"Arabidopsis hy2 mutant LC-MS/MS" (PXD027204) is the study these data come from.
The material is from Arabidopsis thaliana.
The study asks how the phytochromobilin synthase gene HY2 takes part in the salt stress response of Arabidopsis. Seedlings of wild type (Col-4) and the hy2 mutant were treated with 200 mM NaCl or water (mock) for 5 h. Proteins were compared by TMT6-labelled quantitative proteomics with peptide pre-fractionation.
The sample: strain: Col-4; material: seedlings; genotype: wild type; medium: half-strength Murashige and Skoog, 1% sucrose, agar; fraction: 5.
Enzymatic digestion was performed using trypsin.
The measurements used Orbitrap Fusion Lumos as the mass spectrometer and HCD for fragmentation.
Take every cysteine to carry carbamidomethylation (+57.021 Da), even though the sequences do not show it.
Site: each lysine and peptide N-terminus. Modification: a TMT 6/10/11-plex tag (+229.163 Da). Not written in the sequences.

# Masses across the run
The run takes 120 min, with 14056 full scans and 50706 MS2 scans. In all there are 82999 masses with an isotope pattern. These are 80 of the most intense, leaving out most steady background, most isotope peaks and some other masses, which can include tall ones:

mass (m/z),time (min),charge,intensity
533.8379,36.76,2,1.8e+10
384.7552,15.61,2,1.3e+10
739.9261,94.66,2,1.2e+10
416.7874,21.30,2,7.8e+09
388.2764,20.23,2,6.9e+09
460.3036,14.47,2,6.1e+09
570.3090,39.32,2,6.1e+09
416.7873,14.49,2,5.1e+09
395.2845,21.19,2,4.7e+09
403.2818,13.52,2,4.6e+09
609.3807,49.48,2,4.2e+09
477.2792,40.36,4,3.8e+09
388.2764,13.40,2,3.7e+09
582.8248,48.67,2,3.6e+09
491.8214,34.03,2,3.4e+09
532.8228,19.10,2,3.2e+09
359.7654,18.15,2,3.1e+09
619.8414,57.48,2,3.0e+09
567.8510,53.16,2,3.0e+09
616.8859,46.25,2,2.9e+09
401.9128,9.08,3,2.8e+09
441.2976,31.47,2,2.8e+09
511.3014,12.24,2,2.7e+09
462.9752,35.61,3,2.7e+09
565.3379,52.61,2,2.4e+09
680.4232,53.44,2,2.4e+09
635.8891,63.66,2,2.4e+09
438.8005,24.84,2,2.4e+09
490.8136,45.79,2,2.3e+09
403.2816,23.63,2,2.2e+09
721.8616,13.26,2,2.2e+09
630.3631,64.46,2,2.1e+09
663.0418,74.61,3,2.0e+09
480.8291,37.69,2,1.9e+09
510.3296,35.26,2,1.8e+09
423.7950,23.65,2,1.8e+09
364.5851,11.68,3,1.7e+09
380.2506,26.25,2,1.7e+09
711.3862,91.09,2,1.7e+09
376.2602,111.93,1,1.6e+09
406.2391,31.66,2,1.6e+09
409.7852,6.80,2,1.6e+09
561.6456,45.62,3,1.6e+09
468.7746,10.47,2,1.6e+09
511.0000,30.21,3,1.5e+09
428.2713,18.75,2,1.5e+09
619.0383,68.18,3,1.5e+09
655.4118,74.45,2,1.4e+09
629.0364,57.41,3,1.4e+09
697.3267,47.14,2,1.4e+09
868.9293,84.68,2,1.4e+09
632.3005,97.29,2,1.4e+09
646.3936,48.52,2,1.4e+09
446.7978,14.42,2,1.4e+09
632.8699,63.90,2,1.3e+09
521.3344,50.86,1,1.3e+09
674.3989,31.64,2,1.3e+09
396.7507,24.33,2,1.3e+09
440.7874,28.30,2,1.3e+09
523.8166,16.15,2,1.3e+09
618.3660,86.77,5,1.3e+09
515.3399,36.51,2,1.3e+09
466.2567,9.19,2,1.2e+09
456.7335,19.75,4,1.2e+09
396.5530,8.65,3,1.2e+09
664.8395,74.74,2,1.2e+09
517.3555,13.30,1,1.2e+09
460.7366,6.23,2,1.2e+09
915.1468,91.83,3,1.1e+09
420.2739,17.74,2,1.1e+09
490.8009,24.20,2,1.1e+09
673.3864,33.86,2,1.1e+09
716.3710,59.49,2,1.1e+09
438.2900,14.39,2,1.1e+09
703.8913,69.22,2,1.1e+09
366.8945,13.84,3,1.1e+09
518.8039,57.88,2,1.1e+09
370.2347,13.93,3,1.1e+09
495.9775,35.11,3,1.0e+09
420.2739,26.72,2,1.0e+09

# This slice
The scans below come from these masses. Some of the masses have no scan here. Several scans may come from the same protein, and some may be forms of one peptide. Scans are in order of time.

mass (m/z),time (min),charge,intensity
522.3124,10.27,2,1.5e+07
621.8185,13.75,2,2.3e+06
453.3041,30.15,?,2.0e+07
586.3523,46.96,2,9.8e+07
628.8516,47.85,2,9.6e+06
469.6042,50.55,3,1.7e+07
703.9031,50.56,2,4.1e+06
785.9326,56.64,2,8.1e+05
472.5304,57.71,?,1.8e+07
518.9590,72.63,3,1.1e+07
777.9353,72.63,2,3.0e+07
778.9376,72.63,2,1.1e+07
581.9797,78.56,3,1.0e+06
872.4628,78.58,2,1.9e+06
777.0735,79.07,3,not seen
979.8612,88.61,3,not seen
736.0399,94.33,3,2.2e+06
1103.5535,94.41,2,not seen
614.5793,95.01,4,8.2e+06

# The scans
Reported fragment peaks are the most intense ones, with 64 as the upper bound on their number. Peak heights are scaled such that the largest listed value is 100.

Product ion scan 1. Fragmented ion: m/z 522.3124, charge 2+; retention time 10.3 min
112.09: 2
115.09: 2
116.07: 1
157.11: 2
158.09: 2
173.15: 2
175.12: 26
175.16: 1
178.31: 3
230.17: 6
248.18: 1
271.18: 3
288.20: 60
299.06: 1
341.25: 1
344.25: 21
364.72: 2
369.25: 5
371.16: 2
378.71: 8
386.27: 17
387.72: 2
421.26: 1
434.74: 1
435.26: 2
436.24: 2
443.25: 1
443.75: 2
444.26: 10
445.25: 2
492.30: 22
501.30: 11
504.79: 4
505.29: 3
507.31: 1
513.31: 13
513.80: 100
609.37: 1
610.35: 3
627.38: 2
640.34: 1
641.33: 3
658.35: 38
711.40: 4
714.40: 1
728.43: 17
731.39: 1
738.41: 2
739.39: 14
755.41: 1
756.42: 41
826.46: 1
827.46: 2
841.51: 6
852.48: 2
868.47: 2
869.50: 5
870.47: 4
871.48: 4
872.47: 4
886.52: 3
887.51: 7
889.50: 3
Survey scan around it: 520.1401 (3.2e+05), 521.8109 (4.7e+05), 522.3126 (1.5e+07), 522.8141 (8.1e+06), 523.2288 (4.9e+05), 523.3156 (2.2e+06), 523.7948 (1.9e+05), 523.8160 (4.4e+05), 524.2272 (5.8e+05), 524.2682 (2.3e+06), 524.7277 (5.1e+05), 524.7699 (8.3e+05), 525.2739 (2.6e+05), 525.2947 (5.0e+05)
Fragment annotation: y(1) at 175.12; y(2) at 288.20; y(6) at 658.35; b(1) at 386.27; b(4) at 627.38; b(5) at 756.42; b(5)++ at 378.71; b(6)++ at 435.26; y(1)-H2O at 157.11; y(1)-NH3 at 158.09; y(2)-NH3 at 271.18; y(6)-H2O at 640.34; y(6)-NH3 at 641.33; b(4)-H2O at 609.37; b(4)-NH3 at 610.35; b(5)-H2O at 738.41; b(5)-NH3 at 739.39; b(6)-NH3 at 852.48; a(5) at 728.43; precursor-H2O++ at 513.31; precursor-NH3++ at 513.80; internal PGSE at 371.16; imm. R-NH3 at 112.09; tag ion at 230.17
ID: RPGSEIR (confidence 75%)
Protein: hypothetical protein (At1g21670, A0A178WNC1), if the peptide is right

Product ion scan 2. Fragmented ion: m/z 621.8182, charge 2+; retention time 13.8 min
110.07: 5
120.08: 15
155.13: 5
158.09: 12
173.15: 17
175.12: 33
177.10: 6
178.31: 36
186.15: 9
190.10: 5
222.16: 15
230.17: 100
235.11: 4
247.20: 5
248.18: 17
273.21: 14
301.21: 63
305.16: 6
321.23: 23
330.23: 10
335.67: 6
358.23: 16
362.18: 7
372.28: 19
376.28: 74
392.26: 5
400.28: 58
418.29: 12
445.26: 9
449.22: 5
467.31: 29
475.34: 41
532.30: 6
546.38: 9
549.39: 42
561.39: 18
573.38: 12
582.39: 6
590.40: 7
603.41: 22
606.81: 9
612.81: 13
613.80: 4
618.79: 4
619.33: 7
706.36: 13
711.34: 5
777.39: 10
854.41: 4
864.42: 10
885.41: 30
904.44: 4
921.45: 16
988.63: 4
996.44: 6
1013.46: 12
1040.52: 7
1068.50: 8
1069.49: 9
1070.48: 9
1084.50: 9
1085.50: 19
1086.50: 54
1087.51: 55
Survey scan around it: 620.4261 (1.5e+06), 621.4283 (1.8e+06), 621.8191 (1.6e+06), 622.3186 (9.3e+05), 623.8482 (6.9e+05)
Fragment annotation: y(1) at 175.12; y(7) at 711.34; y(9) at 885.41; b(1) at 358.23; b(2) at 445.26; b(3) at 532.30; b(4) at 619.33; b(5) at 706.36; b(6) at 777.39; b(7) at 864.42; b(8) at 921.45; y(1)-NH3 at 158.09; y(2)-NH3 at 305.16; y(3)-NH3 at 362.18; y(4)-NH3 at 449.22; a(1) at 330.23; precursor-H2O++ at 612.81; imm. F at 120.08; tag ion at 230.17
ID: QSSSSASGFR (confidence 99%)
Protein: VQ motif-containing protein 4 (VQ4, Q5M750)

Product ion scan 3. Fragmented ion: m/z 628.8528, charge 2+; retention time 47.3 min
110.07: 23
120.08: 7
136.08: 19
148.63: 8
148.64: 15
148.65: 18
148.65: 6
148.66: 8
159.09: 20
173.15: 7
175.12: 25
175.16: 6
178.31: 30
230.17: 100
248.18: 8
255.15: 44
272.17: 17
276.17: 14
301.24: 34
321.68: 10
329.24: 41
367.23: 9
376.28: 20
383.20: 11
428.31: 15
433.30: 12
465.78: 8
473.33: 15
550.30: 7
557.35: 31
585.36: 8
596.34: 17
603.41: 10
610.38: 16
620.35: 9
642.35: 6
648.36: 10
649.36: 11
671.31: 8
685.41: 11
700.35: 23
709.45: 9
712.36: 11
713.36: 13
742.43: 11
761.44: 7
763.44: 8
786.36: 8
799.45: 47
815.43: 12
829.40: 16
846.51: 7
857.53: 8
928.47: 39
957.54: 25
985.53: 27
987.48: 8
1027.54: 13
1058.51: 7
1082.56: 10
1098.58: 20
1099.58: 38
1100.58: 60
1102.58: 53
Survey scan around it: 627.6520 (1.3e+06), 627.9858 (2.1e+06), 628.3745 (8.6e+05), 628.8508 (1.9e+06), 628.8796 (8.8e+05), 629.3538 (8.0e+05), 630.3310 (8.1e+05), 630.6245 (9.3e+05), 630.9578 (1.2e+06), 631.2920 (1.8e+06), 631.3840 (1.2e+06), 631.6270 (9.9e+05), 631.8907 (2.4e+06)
Fragment annotation: y(1) at 175.12; y(2) at 272.17; y(6) at 700.35; y(7) at 829.40; y(8) at 928.47; b(1) at 329.24; b(2) at 428.31; b(3) at 557.35; b(4) at 685.41; b(5) at 742.43; b(6) at 799.45; b(7) at 985.53; y(2)-NH3 at 255.15; a(1) at 301.24; a(7) at 957.54; imm. W at 159.09; tag ion at 230.17
ID: VVEQGGWPR (confidence 99%)
Protein: hypothetical protein (At1g21670, A0A178WNC1)

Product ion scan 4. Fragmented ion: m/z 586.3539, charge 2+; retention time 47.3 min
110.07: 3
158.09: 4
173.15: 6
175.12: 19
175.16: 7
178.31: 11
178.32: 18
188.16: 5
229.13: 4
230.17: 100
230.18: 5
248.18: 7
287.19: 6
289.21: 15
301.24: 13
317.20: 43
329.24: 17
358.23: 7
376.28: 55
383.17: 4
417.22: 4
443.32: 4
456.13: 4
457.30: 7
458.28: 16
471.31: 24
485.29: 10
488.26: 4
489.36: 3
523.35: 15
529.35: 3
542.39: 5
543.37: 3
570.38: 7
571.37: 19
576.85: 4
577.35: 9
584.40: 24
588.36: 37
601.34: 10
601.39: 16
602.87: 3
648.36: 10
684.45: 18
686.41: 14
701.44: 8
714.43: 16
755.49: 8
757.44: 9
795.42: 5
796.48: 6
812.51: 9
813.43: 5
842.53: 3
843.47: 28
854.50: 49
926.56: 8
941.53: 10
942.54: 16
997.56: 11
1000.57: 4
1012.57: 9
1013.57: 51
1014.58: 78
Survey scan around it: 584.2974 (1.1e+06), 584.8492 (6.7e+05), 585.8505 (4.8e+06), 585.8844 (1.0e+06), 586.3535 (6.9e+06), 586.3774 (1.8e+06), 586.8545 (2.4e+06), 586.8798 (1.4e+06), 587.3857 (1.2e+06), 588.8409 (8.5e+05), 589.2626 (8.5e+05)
Fragment annotation: y(1) at 175.12; y(4) at 417.22; y(5) at 488.26; y(6) at 601.34; y(7) at 714.43; y(8) at 843.47; b(1) at 329.24; b(2) at 458.28; b(3) at 571.37; b(4) at 684.45; b(5) at 755.49; b(6) at 812.51; b(7) at 926.56; y(1)-NH3 at 158.09; y(2)-NH3 at 229.13; a(1) at 301.24; a(3) at 543.37; precursor-H2O++ at 577.35; tag ion at 230.17
ID: VEILAGNAR (confidence 99%)
Protein: Putative DUF21 domain-containing protein At3g13070, chloroplastic (CBSDUFCH1, Q9LK65)

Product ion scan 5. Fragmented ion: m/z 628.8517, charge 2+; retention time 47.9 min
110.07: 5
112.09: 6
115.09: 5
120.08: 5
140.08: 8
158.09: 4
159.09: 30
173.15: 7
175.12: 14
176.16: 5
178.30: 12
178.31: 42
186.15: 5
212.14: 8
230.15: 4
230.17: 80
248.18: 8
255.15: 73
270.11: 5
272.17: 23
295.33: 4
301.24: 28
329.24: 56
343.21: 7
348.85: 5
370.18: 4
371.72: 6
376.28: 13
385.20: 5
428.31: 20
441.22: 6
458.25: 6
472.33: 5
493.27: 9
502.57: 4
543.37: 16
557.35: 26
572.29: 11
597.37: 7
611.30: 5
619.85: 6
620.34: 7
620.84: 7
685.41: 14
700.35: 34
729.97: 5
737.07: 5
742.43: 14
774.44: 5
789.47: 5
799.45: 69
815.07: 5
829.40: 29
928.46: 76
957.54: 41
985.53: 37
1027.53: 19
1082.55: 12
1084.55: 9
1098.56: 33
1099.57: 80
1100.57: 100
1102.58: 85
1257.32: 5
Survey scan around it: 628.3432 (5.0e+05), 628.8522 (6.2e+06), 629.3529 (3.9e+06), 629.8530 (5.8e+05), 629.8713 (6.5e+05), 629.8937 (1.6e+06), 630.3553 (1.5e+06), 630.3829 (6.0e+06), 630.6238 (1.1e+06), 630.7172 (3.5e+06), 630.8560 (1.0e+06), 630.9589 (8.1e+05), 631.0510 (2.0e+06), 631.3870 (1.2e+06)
Same precursor as scan 3. The peaks in common include scan 3's b(5), b(6), b(7), y(1), y(2), y(6), y(7) and y(8).
Fragment annotation: y(1) at 175.12; y(2) at 272.17; y(3) at 458.25; y(5) at 572.29; y(6) at 700.35; y(7) at 829.40; y(8) at 928.46; b(1) at 329.24; b(2) at 428.31; b(3) at 557.35; b(4) at 685.41; b(5) at 742.43; b(6) at 799.45; b(7) at 985.53; y(1)-NH3 at 158.09; y(2)-NH3 at 255.15; y(3)-NH3 at 441.22; a(1) at 301.24; a(7) at 957.54; precursor-H2O++ at 619.85; precursor-NH3++ at 620.34; imm. R-NH3 at 112.09; imm. W at 159.09; tag ion at 230.17; precursor-NH3++ isotope at 620.84
ID: VVEQGGWPR (confidence 99%)
Protein: hypothetical protein (At1g21670, A0A178WNC1)

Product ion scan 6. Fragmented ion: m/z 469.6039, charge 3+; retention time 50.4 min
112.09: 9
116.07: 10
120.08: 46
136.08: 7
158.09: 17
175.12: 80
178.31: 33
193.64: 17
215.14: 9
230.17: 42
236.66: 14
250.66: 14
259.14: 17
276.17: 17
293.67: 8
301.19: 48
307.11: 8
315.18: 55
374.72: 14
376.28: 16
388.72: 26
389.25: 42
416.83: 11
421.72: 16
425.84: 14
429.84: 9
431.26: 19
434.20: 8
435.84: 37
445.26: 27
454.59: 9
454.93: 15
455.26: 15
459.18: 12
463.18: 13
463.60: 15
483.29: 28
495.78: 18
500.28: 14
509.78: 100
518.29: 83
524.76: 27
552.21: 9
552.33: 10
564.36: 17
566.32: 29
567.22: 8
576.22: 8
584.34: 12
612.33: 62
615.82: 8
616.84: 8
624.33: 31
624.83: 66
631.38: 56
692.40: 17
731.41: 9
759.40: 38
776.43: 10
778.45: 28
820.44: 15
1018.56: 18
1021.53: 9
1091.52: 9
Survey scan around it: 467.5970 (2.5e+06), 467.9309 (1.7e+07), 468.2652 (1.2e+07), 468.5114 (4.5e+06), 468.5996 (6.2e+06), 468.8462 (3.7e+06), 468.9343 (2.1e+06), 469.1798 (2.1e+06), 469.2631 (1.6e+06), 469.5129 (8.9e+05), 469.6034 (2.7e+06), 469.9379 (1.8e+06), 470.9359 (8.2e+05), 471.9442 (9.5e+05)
Fragment annotation: y(1) at 175.12; y(2) at 276.17; y(3) at 389.25; y(4) at 518.29; y(5) at 631.38; y(6) at 778.45; y(8) at 1021.53; b(1)++ at 193.64; b(2)++ at 250.66; b(3)++ at 315.18; b(4) at 776.43; b(4)++ at 388.72; b(5)++ at 445.26; b(6) at 1018.56; b(6)++ at 509.78; b(7)++ at 566.32; y(1)-NH3 at 158.09; y(2)-NH3 at 259.14; y(4)-H2O at 500.28; b(2)-NH3 at 483.29; b(3)-NH3 at 612.33; b(4)-NH3 at 759.40; precursor-H2O+++ at 463.60; internal LT at 215.14; imm. R-NH3 at 112.09; imm. F at 120.08; tag ion at 230.17
ID: RNEFIELTR (confidence 99%)
Protein: a variant or close relative of hypothetical protein (At1g21670, A0A178WNC1)

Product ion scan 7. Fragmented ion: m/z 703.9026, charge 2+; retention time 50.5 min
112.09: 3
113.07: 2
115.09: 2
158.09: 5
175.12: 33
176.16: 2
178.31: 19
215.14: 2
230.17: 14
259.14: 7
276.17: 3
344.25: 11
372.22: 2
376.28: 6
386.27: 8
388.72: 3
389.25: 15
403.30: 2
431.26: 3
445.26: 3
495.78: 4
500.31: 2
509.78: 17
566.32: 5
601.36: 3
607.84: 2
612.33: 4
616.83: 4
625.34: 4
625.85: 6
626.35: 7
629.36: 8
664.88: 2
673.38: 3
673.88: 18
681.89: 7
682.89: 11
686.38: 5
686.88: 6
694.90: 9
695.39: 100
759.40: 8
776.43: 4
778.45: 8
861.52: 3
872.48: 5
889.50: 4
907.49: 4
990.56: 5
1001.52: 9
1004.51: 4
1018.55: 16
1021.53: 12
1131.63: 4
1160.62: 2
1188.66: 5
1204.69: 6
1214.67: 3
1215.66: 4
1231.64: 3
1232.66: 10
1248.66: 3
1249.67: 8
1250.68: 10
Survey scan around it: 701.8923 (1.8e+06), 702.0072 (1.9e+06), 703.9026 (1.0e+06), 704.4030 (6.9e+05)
The same neutral mass as scan 6, at another charge and at about the same time. Recurring here: scan 6's b(6), b(6)++, b(7)++, y(1), y(2), y(3), y(6) and y(8).
Fragment annotation: y(1) at 175.12; y(2) at 276.17; y(3) at 389.25; y(6) at 778.45; y(7) at 907.49; y(8) at 1021.53; b(1) at 386.27; b(2) at 500.31; b(3) at 629.36; b(4) at 776.43; b(4)++ at 388.72; b(5)++ at 445.26; b(6) at 1018.55; b(6)++ at 509.78; b(7) at 1131.63; b(7)++ at 566.32; y(1)-NH3 at 158.09; y(2)-NH3 at 259.14; y(3)-NH3 at 372.22; y(8)-NH3 at 1004.51; b(3)-NH3 at 612.33; b(4)-NH3 at 759.40; b(5)-NH3 at 872.48; b(6)-NH3 at 1001.52; b(8)-H2O at 1214.67; b(8)-NH3 at 1215.66; b(8)-H2O++ at 607.84; a(3) at 601.36; a(6) at 990.56; precursor-H2O++ at 694.90; precursor-NH3++ at 695.39; internal LT at 215.14; imm. R-NH3 at 112.09; tag ion at 230.17
ID: RNEFIELTR (confidence 99%)
Protein: a variant or close relative of hypothetical protein (At1g21670, A0A178WNC1)

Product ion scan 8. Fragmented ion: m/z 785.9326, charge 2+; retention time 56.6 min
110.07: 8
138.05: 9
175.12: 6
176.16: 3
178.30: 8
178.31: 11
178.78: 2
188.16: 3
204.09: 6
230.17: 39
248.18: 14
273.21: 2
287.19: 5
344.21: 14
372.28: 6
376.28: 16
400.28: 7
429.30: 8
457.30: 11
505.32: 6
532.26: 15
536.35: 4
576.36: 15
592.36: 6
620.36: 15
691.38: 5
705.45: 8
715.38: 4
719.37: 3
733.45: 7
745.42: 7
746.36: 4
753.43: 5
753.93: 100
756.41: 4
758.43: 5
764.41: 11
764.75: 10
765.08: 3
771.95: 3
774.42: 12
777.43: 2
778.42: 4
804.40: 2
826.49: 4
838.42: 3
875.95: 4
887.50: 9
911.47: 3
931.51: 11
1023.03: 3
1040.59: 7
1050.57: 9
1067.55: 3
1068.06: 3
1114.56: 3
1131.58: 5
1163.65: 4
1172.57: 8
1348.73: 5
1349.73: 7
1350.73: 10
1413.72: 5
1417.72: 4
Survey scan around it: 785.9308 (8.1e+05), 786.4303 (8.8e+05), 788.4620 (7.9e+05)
Fragment annotation: y(1) at 376.28; y(2) at 505.32; y(3) at 576.36; y(4) at 691.38; y(5) at 838.42; y(7) at 1114.56; b(1) at 344.21; b(2) at 457.30; b(3) at 620.36; b(4) at 733.45; y(5)-CH4SO at 774.42; y(6)-CH4SO at 887.50; y(7)-CH4SO at 1050.57; y(8)-CH4SO at 1163.65; b(6)-CH4SO at 931.51; b(8)-CH4SO at 1131.58; a(2) at 429.30; a(3) at 592.36; a(4) at 705.45; precursor-CH4SO++ at 753.93; precursor-NH3++ at 777.43; tag ion at 230.17
ID: NLYIM(ox)DAEK (confidence 99%)
Protein: hypothetical protein (At1g21670, A0A178WNC1)

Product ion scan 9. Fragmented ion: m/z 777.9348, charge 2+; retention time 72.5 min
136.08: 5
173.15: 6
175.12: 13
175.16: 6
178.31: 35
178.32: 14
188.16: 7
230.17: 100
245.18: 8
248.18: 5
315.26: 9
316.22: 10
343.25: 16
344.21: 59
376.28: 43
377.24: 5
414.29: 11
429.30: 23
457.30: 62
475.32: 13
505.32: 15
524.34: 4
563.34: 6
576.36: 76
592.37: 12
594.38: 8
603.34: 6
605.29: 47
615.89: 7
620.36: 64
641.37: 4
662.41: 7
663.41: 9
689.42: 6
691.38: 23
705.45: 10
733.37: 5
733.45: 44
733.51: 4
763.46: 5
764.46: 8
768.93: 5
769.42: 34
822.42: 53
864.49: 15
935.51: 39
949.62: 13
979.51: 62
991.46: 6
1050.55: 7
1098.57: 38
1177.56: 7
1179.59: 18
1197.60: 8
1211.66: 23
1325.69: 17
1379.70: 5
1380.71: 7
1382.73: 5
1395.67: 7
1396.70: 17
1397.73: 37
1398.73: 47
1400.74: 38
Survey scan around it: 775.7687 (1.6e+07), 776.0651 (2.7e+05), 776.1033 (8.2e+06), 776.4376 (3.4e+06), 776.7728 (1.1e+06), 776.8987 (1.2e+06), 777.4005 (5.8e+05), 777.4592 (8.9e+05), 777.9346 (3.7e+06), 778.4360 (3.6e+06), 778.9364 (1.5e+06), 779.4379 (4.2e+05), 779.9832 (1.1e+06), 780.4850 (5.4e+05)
Against scan 8, the neutral mass is about 16.00 Da lighter. Recurring here: scan 8's b(1), b(2), b(3), b(4), y(1), y(2), y(3) and y(4). Moved by the same mass: scan 8's y(5) to 822.42, y(7) to 1098.57.
Fragment annotation: y(1) at 376.28; y(2) at 505.32; y(3) at 576.36; y(4) at 691.38; y(5) at 822.42; y(6) at 935.51; y(7) at 1098.57; y(8) at 1211.66; b(1) at 344.21; b(2) at 457.30; b(3) at 620.36; b(4) at 733.45; b(5) at 864.49; b(6) at 979.51; b(7) at 1050.55; b(8) at 1179.59; b(3)-NH3 at 603.34; a(1) at 316.22; a(2) at 429.30; a(3) at 592.37; a(4) at 705.45; precursor-H2O++ at 768.93; precursor-NH3++ at 769.42; imm. Y at 136.08; tag ion at 230.17
ID: NLYIMDAEK (confidence 99%)
Protein: hypothetical protein (At1g21670, A0A178WNC1)

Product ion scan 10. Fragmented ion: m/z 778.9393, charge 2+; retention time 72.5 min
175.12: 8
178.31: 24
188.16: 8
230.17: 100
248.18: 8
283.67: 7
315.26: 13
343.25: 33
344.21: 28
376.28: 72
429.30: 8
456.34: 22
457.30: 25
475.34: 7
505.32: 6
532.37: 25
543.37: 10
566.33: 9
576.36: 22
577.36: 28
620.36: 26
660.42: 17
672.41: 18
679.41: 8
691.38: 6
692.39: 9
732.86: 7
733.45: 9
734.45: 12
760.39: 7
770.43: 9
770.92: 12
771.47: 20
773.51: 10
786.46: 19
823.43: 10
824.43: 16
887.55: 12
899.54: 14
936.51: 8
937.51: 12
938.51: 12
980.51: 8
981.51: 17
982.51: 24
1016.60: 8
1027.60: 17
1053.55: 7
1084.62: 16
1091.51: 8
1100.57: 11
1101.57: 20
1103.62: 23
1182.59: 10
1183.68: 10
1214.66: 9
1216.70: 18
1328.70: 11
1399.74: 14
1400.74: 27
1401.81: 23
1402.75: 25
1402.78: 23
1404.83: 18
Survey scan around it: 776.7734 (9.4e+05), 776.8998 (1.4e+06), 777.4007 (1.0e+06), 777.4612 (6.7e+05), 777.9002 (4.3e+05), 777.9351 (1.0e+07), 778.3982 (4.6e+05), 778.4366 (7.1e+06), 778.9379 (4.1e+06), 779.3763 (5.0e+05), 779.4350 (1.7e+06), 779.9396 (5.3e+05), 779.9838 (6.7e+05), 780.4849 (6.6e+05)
Fragment annotation: y(1) at 376.28; y(2) at 505.32; y(3) at 576.36; y(4) at 691.38; b(1) at 344.21; b(2) at 457.30; b(3) at 620.36; b(4) at 733.45; a(2) at 429.30; tag ion at 230.17; y(3) isotope at 577.36; y(4) isotope at 692.39; b(4) isotope at 734.45
ID: NLYIMDAEK as its M+2 isotope (confidence 99%)
Protein: hypothetical protein (At1g21670, A0A178WNC1)

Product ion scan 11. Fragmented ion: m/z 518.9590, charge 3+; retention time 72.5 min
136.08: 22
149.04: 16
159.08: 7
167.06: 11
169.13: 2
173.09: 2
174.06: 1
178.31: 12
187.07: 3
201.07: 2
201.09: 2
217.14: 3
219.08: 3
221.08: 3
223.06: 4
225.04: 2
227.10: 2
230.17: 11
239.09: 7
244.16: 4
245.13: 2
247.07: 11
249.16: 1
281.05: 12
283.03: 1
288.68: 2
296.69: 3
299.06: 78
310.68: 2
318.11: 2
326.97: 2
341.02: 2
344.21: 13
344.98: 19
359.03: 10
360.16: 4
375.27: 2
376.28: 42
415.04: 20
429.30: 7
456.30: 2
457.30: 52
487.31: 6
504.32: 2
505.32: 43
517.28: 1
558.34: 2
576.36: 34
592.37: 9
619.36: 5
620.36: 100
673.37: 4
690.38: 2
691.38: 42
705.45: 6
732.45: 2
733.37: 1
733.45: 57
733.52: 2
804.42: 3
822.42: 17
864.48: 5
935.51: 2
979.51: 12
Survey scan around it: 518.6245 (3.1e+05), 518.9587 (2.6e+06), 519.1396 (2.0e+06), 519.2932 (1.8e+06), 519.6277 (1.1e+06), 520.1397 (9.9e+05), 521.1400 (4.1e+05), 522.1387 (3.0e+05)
Same neutral mass as scan 9, at another charge and at about the same time. Recurring here: that scan's b(5), b(6), y(1), y(2), y(3), y(4), y(5) and y(6).
Fragment annotation: y(1) at 376.28; y(2) at 505.32; y(3) at 576.36; y(3)++ at 288.68; y(4) at 691.38; y(5) at 822.42; y(6) at 935.51; b(1) at 344.21; b(2) at 457.30; b(3) at 620.36; b(4) at 733.45; b(5) at 864.48; b(6) at 979.51; y(2)-H2O at 487.31; y(2)-H2O++ at 244.16; y(3)-H2O at 558.34; y(4)-H2O at 673.37; y(5)-H2O at 804.42; a(2) at 429.30; a(3) at 592.37; a(4) at 705.45; internal DA-CO at 159.08; internal AE-CO at 173.09; internal DA at 187.07; internal AE at 201.09; internal IM-CO at 217.14; internal MD-CO at 219.08; internal IM at 245.13; internal MD at 247.07; internal MDA at 318.11; internal IMD at 360.16; imm. Y at 136.08; tag ion at 230.17
ID: NLYIMDAEK (confidence 99%)
Protein: hypothetical protein (At1g21670, A0A178WNC1)

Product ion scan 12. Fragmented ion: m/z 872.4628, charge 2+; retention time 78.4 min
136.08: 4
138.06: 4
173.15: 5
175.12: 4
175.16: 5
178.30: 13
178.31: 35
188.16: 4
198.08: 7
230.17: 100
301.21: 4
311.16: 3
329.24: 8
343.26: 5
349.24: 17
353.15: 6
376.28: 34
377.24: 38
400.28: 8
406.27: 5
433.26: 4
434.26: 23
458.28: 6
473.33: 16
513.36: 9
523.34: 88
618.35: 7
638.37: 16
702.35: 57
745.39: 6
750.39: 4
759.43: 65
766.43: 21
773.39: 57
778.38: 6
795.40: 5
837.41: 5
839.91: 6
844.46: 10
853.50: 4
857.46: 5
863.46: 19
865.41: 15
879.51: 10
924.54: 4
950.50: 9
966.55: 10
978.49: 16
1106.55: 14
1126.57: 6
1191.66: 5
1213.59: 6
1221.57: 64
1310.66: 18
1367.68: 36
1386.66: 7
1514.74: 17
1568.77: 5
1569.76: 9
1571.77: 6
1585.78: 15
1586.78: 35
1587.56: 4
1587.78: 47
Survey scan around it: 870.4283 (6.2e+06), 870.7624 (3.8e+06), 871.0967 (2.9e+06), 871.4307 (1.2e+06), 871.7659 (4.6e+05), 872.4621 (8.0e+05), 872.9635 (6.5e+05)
Fragment annotation: y(1) at 376.28; y(2) at 523.34; y(3) at 638.37; y(4) at 766.43; y(5) at 879.51; y(6) at 966.55; y(7) at 1126.57; y(9) at 1310.66; y(10) at 1367.68; b(1) at 377.24; b(2) at 434.26; b(4) at 618.35; b(5) at 778.38; b(6) at 865.41; b(7) at 978.49; b(8) at 1106.55; b(9) at 1221.57; a(1) at 349.24; a(2) at 406.27; a(6) at 837.41; a(7) at 950.50; precursor-H2O++ at 863.46; tag ion at 230.17
ID: FGPSCSIQDFK (confidence 99%)
Protein: hypothetical protein (At1g21670, A0A178WNC1)

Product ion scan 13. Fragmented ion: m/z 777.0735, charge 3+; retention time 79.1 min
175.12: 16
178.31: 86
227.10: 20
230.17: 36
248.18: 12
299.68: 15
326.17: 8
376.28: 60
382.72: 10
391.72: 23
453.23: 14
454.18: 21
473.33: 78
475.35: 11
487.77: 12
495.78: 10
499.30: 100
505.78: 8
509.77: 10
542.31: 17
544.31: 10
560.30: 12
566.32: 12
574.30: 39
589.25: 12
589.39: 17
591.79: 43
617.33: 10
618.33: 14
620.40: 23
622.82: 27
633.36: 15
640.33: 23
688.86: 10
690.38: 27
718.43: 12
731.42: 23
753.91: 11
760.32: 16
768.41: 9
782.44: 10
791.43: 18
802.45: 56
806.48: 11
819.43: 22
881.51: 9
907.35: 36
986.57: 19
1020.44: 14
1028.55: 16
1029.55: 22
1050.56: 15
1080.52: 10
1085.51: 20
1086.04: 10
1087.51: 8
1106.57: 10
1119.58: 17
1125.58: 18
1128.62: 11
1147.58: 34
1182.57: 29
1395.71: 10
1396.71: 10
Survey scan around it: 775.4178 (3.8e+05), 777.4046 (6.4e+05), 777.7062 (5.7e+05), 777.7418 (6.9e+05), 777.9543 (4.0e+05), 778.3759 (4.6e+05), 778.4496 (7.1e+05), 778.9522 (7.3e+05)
Fragment annotation: y(1) at 376.28; y(2) at 473.33; y(3) at 620.40; y(4) at 806.48; y(6) at 1050.56; b(5) at 782.44; b(5)++ at 391.72; b(6) at 881.51; b(7)++ at 505.78; b(8) at 1125.58; b(10)++ at 640.33; b(11)++ at 688.86; y(6)-CH4SO at 986.57; b(5)-H2O++ at 382.72; tag ion at 230.17
ID: LTHNSVEDGPPM(ox)WFPK (confidence 99%)
Protein: hypothetical protein (At1g21670, A0A178WNC1)

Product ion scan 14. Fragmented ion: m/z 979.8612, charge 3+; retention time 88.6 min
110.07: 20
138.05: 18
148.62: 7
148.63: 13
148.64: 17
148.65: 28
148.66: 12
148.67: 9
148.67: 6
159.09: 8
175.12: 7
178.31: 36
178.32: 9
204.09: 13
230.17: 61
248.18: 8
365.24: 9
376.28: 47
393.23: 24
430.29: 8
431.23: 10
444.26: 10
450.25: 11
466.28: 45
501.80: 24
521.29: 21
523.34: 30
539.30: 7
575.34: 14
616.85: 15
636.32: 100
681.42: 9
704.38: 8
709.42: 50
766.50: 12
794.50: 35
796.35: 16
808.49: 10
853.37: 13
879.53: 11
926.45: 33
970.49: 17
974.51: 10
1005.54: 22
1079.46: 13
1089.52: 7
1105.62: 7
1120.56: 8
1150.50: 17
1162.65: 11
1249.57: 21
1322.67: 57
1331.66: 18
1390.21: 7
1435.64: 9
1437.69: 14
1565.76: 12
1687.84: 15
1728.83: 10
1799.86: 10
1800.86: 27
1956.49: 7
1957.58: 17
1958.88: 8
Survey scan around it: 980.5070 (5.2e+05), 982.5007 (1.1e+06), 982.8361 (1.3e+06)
Fragment annotation: y(1) at 175.12; y(9) at 1005.54; y(10) at 1120.56; y(12) at 1331.66; y(16) at 1687.84; b(2) at 430.29; b(6) at 794.50; b(7)++ at 466.28; b(8)++ at 501.80; b(9)++ at 575.34; b(10)-H2O++ at 616.85; a(6) at 766.50; imm. H at 110.07; tag ion at 230.17
ID: VTPPGLHAFTPATSPNN(deam)NNFIAVATR (confidence 80%)
Protein: hypothetical protein (At1g21670, A0A178WNC1), if the peptide is right

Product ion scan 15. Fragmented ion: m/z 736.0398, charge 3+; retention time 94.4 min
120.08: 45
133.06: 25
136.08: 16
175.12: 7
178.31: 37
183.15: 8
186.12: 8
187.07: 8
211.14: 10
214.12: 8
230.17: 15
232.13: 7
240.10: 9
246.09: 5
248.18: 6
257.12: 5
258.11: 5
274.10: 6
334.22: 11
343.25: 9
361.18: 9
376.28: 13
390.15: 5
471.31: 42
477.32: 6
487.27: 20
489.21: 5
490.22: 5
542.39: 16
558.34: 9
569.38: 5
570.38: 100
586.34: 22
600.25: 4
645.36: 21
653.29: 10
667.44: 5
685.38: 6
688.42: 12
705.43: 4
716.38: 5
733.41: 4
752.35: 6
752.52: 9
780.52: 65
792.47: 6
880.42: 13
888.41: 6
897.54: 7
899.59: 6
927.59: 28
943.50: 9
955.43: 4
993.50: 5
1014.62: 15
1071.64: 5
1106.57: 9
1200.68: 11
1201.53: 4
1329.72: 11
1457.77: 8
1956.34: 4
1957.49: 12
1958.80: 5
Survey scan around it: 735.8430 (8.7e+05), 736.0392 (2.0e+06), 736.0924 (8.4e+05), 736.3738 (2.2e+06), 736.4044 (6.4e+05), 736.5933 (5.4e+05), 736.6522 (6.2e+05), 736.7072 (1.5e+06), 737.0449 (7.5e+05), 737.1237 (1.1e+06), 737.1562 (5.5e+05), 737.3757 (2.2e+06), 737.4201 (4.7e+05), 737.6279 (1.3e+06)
Fragment annotation: y(1) at 133.06; y(2) at 232.13; b(1) at 343.25; b(2) at 471.31; b(3) at 570.38; b(4) at 667.44; b(5) at 780.52; b(6) at 927.59; b(7) at 1014.62; b(8) at 1071.64; b(9) at 1200.68; b(10) at 1329.72; b(11) at 1457.77; y(2)-H2O at 214.12; a(3) at 542.39; a(5) at 752.52; a(6) at 899.59; internal PL-CO at 183.15; internal GE at 187.07; internal PL at 211.14; internal EQ-H2O at 240.10; internal MN at 246.09; internal QQ at 257.12; internal EQ at 258.11; internal SGE at 274.10; internal SGMN at 390.15; imm. F at 120.08; tag ion at 230.17
ID: IQVPLFSGEEQQSGMNVN (confidence 99%)
Protein: hypothetical protein (At1g21670, A0A178WNC1)

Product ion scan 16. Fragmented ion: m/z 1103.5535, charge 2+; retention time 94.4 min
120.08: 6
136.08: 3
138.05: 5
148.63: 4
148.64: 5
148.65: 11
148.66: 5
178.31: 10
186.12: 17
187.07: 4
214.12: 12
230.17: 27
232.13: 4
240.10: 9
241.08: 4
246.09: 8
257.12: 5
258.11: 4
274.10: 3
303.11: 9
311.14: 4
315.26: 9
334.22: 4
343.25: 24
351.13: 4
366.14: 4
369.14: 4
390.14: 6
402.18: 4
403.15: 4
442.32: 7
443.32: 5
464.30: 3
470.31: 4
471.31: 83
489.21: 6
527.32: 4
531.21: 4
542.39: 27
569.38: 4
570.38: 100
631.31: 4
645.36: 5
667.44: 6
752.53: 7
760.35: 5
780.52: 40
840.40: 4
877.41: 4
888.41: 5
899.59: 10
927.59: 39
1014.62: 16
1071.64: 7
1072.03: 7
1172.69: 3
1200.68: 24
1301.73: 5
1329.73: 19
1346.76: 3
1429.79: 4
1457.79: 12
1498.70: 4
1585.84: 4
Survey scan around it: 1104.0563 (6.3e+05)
Same neutral mass as scan 15, in a different charge state and at about the same time. Shared peaks include that scan's b(5), b(6), b(7), b(8), b(9), b(10), b(11) and y(2).
Fragment annotation: y(2) at 232.13; b(1) at 343.25; b(2) at 471.31; b(3) at 570.38; b(4) at 667.44; b(5) at 780.52; b(6) at 927.59; b(7) at 1014.62; b(8) at 1071.64; b(9) at 1200.68; b(10) at 1329.73; b(11) at 1457.79; b(12) at 1585.84; y(2)-H2O at 214.12; a(1) at 315.26; a(2) at 443.32; a(3) at 542.39; a(5) at 752.53; a(6) at 899.59; a(9) at 1172.69; a(10) at 1301.73; a(11) at 1429.79; internal GE at 187.07; internal EQ-H2O at 240.10; internal MN at 246.09; internal QQ at 257.12; internal EQ at 258.11; internal SGE at 274.10; internal GMN at 303.11; internal SGMN at 390.14; internal GMNV at 402.18; internal SGEE at 403.15; internal PLFSGE at 631.31; imm. F at 120.08; tag ion at 230.17
ID: IQVPLFSGEEQQSGMNVN (confidence 99%)
Protein: hypothetical protein (At1g21670, A0A178WNC1)

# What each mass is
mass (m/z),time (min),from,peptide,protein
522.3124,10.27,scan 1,RPGSEIR (uncertain),"hypothetical protein (A0A178WNC1), if the peptide is right"
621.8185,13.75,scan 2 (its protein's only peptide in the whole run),QSSSSASGFR,VQ4 (rests on one peptide)
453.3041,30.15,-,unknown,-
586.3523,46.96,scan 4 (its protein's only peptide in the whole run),VEILAGNAR,CBSDUFCH1 (rests on one peptide)
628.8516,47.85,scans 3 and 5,VVEQGGWPR,hypothetical protein (A0A178WNC1)
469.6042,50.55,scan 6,RNEFIELTR,a variant or close relative of hypothetical protein (A0A178WNC1)
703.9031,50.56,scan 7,RNEFIELTR,a variant or close relative of hypothetical protein (A0A178WNC1)
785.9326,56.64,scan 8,NLYIM(ox)DAEK,hypothetical protein (A0A178WNC1)
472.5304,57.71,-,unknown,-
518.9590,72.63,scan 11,NLYIMDAEK,hypothetical protein (A0A178WNC1)
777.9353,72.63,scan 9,NLYIMDAEK,hypothetical protein (A0A178WNC1)
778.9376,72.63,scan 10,NLYIMDAEK as its M+2 isotope,hypothetical protein (A0A178WNC1)
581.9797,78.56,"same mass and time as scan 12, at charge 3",FGPSCSIQDFK,hypothetical protein (A0A178WNC1)
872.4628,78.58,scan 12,FGPSCSIQDFK,hypothetical protein (A0A178WNC1)
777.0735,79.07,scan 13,LTHNSVEDGPPM(ox)WFPK,hypothetical protein (A0A178WNC1)
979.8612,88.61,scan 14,VTPPGLHAFTPATSPNN(deam)NNFIAVATR (uncertain),"hypothetical protein (A0A178WNC1), if the peptide is right"
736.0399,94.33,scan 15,IQVPLFSGEEQQSGMNVN,hypothetical protein (A0A178WNC1)
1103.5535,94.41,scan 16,IQVPLFSGEEQQSGMNVN,hypothetical protein (A0A178WNC1)
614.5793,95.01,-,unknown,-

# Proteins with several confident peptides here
- Scans 3, 5, 6, 7, 8, 9, 10, 11, 12, 13, 15 and 16: 6 peptides of hypothetical protein (At1g21670, A0A178WNC1) or of its close relatives. Scans 1 and 14 may belong here too.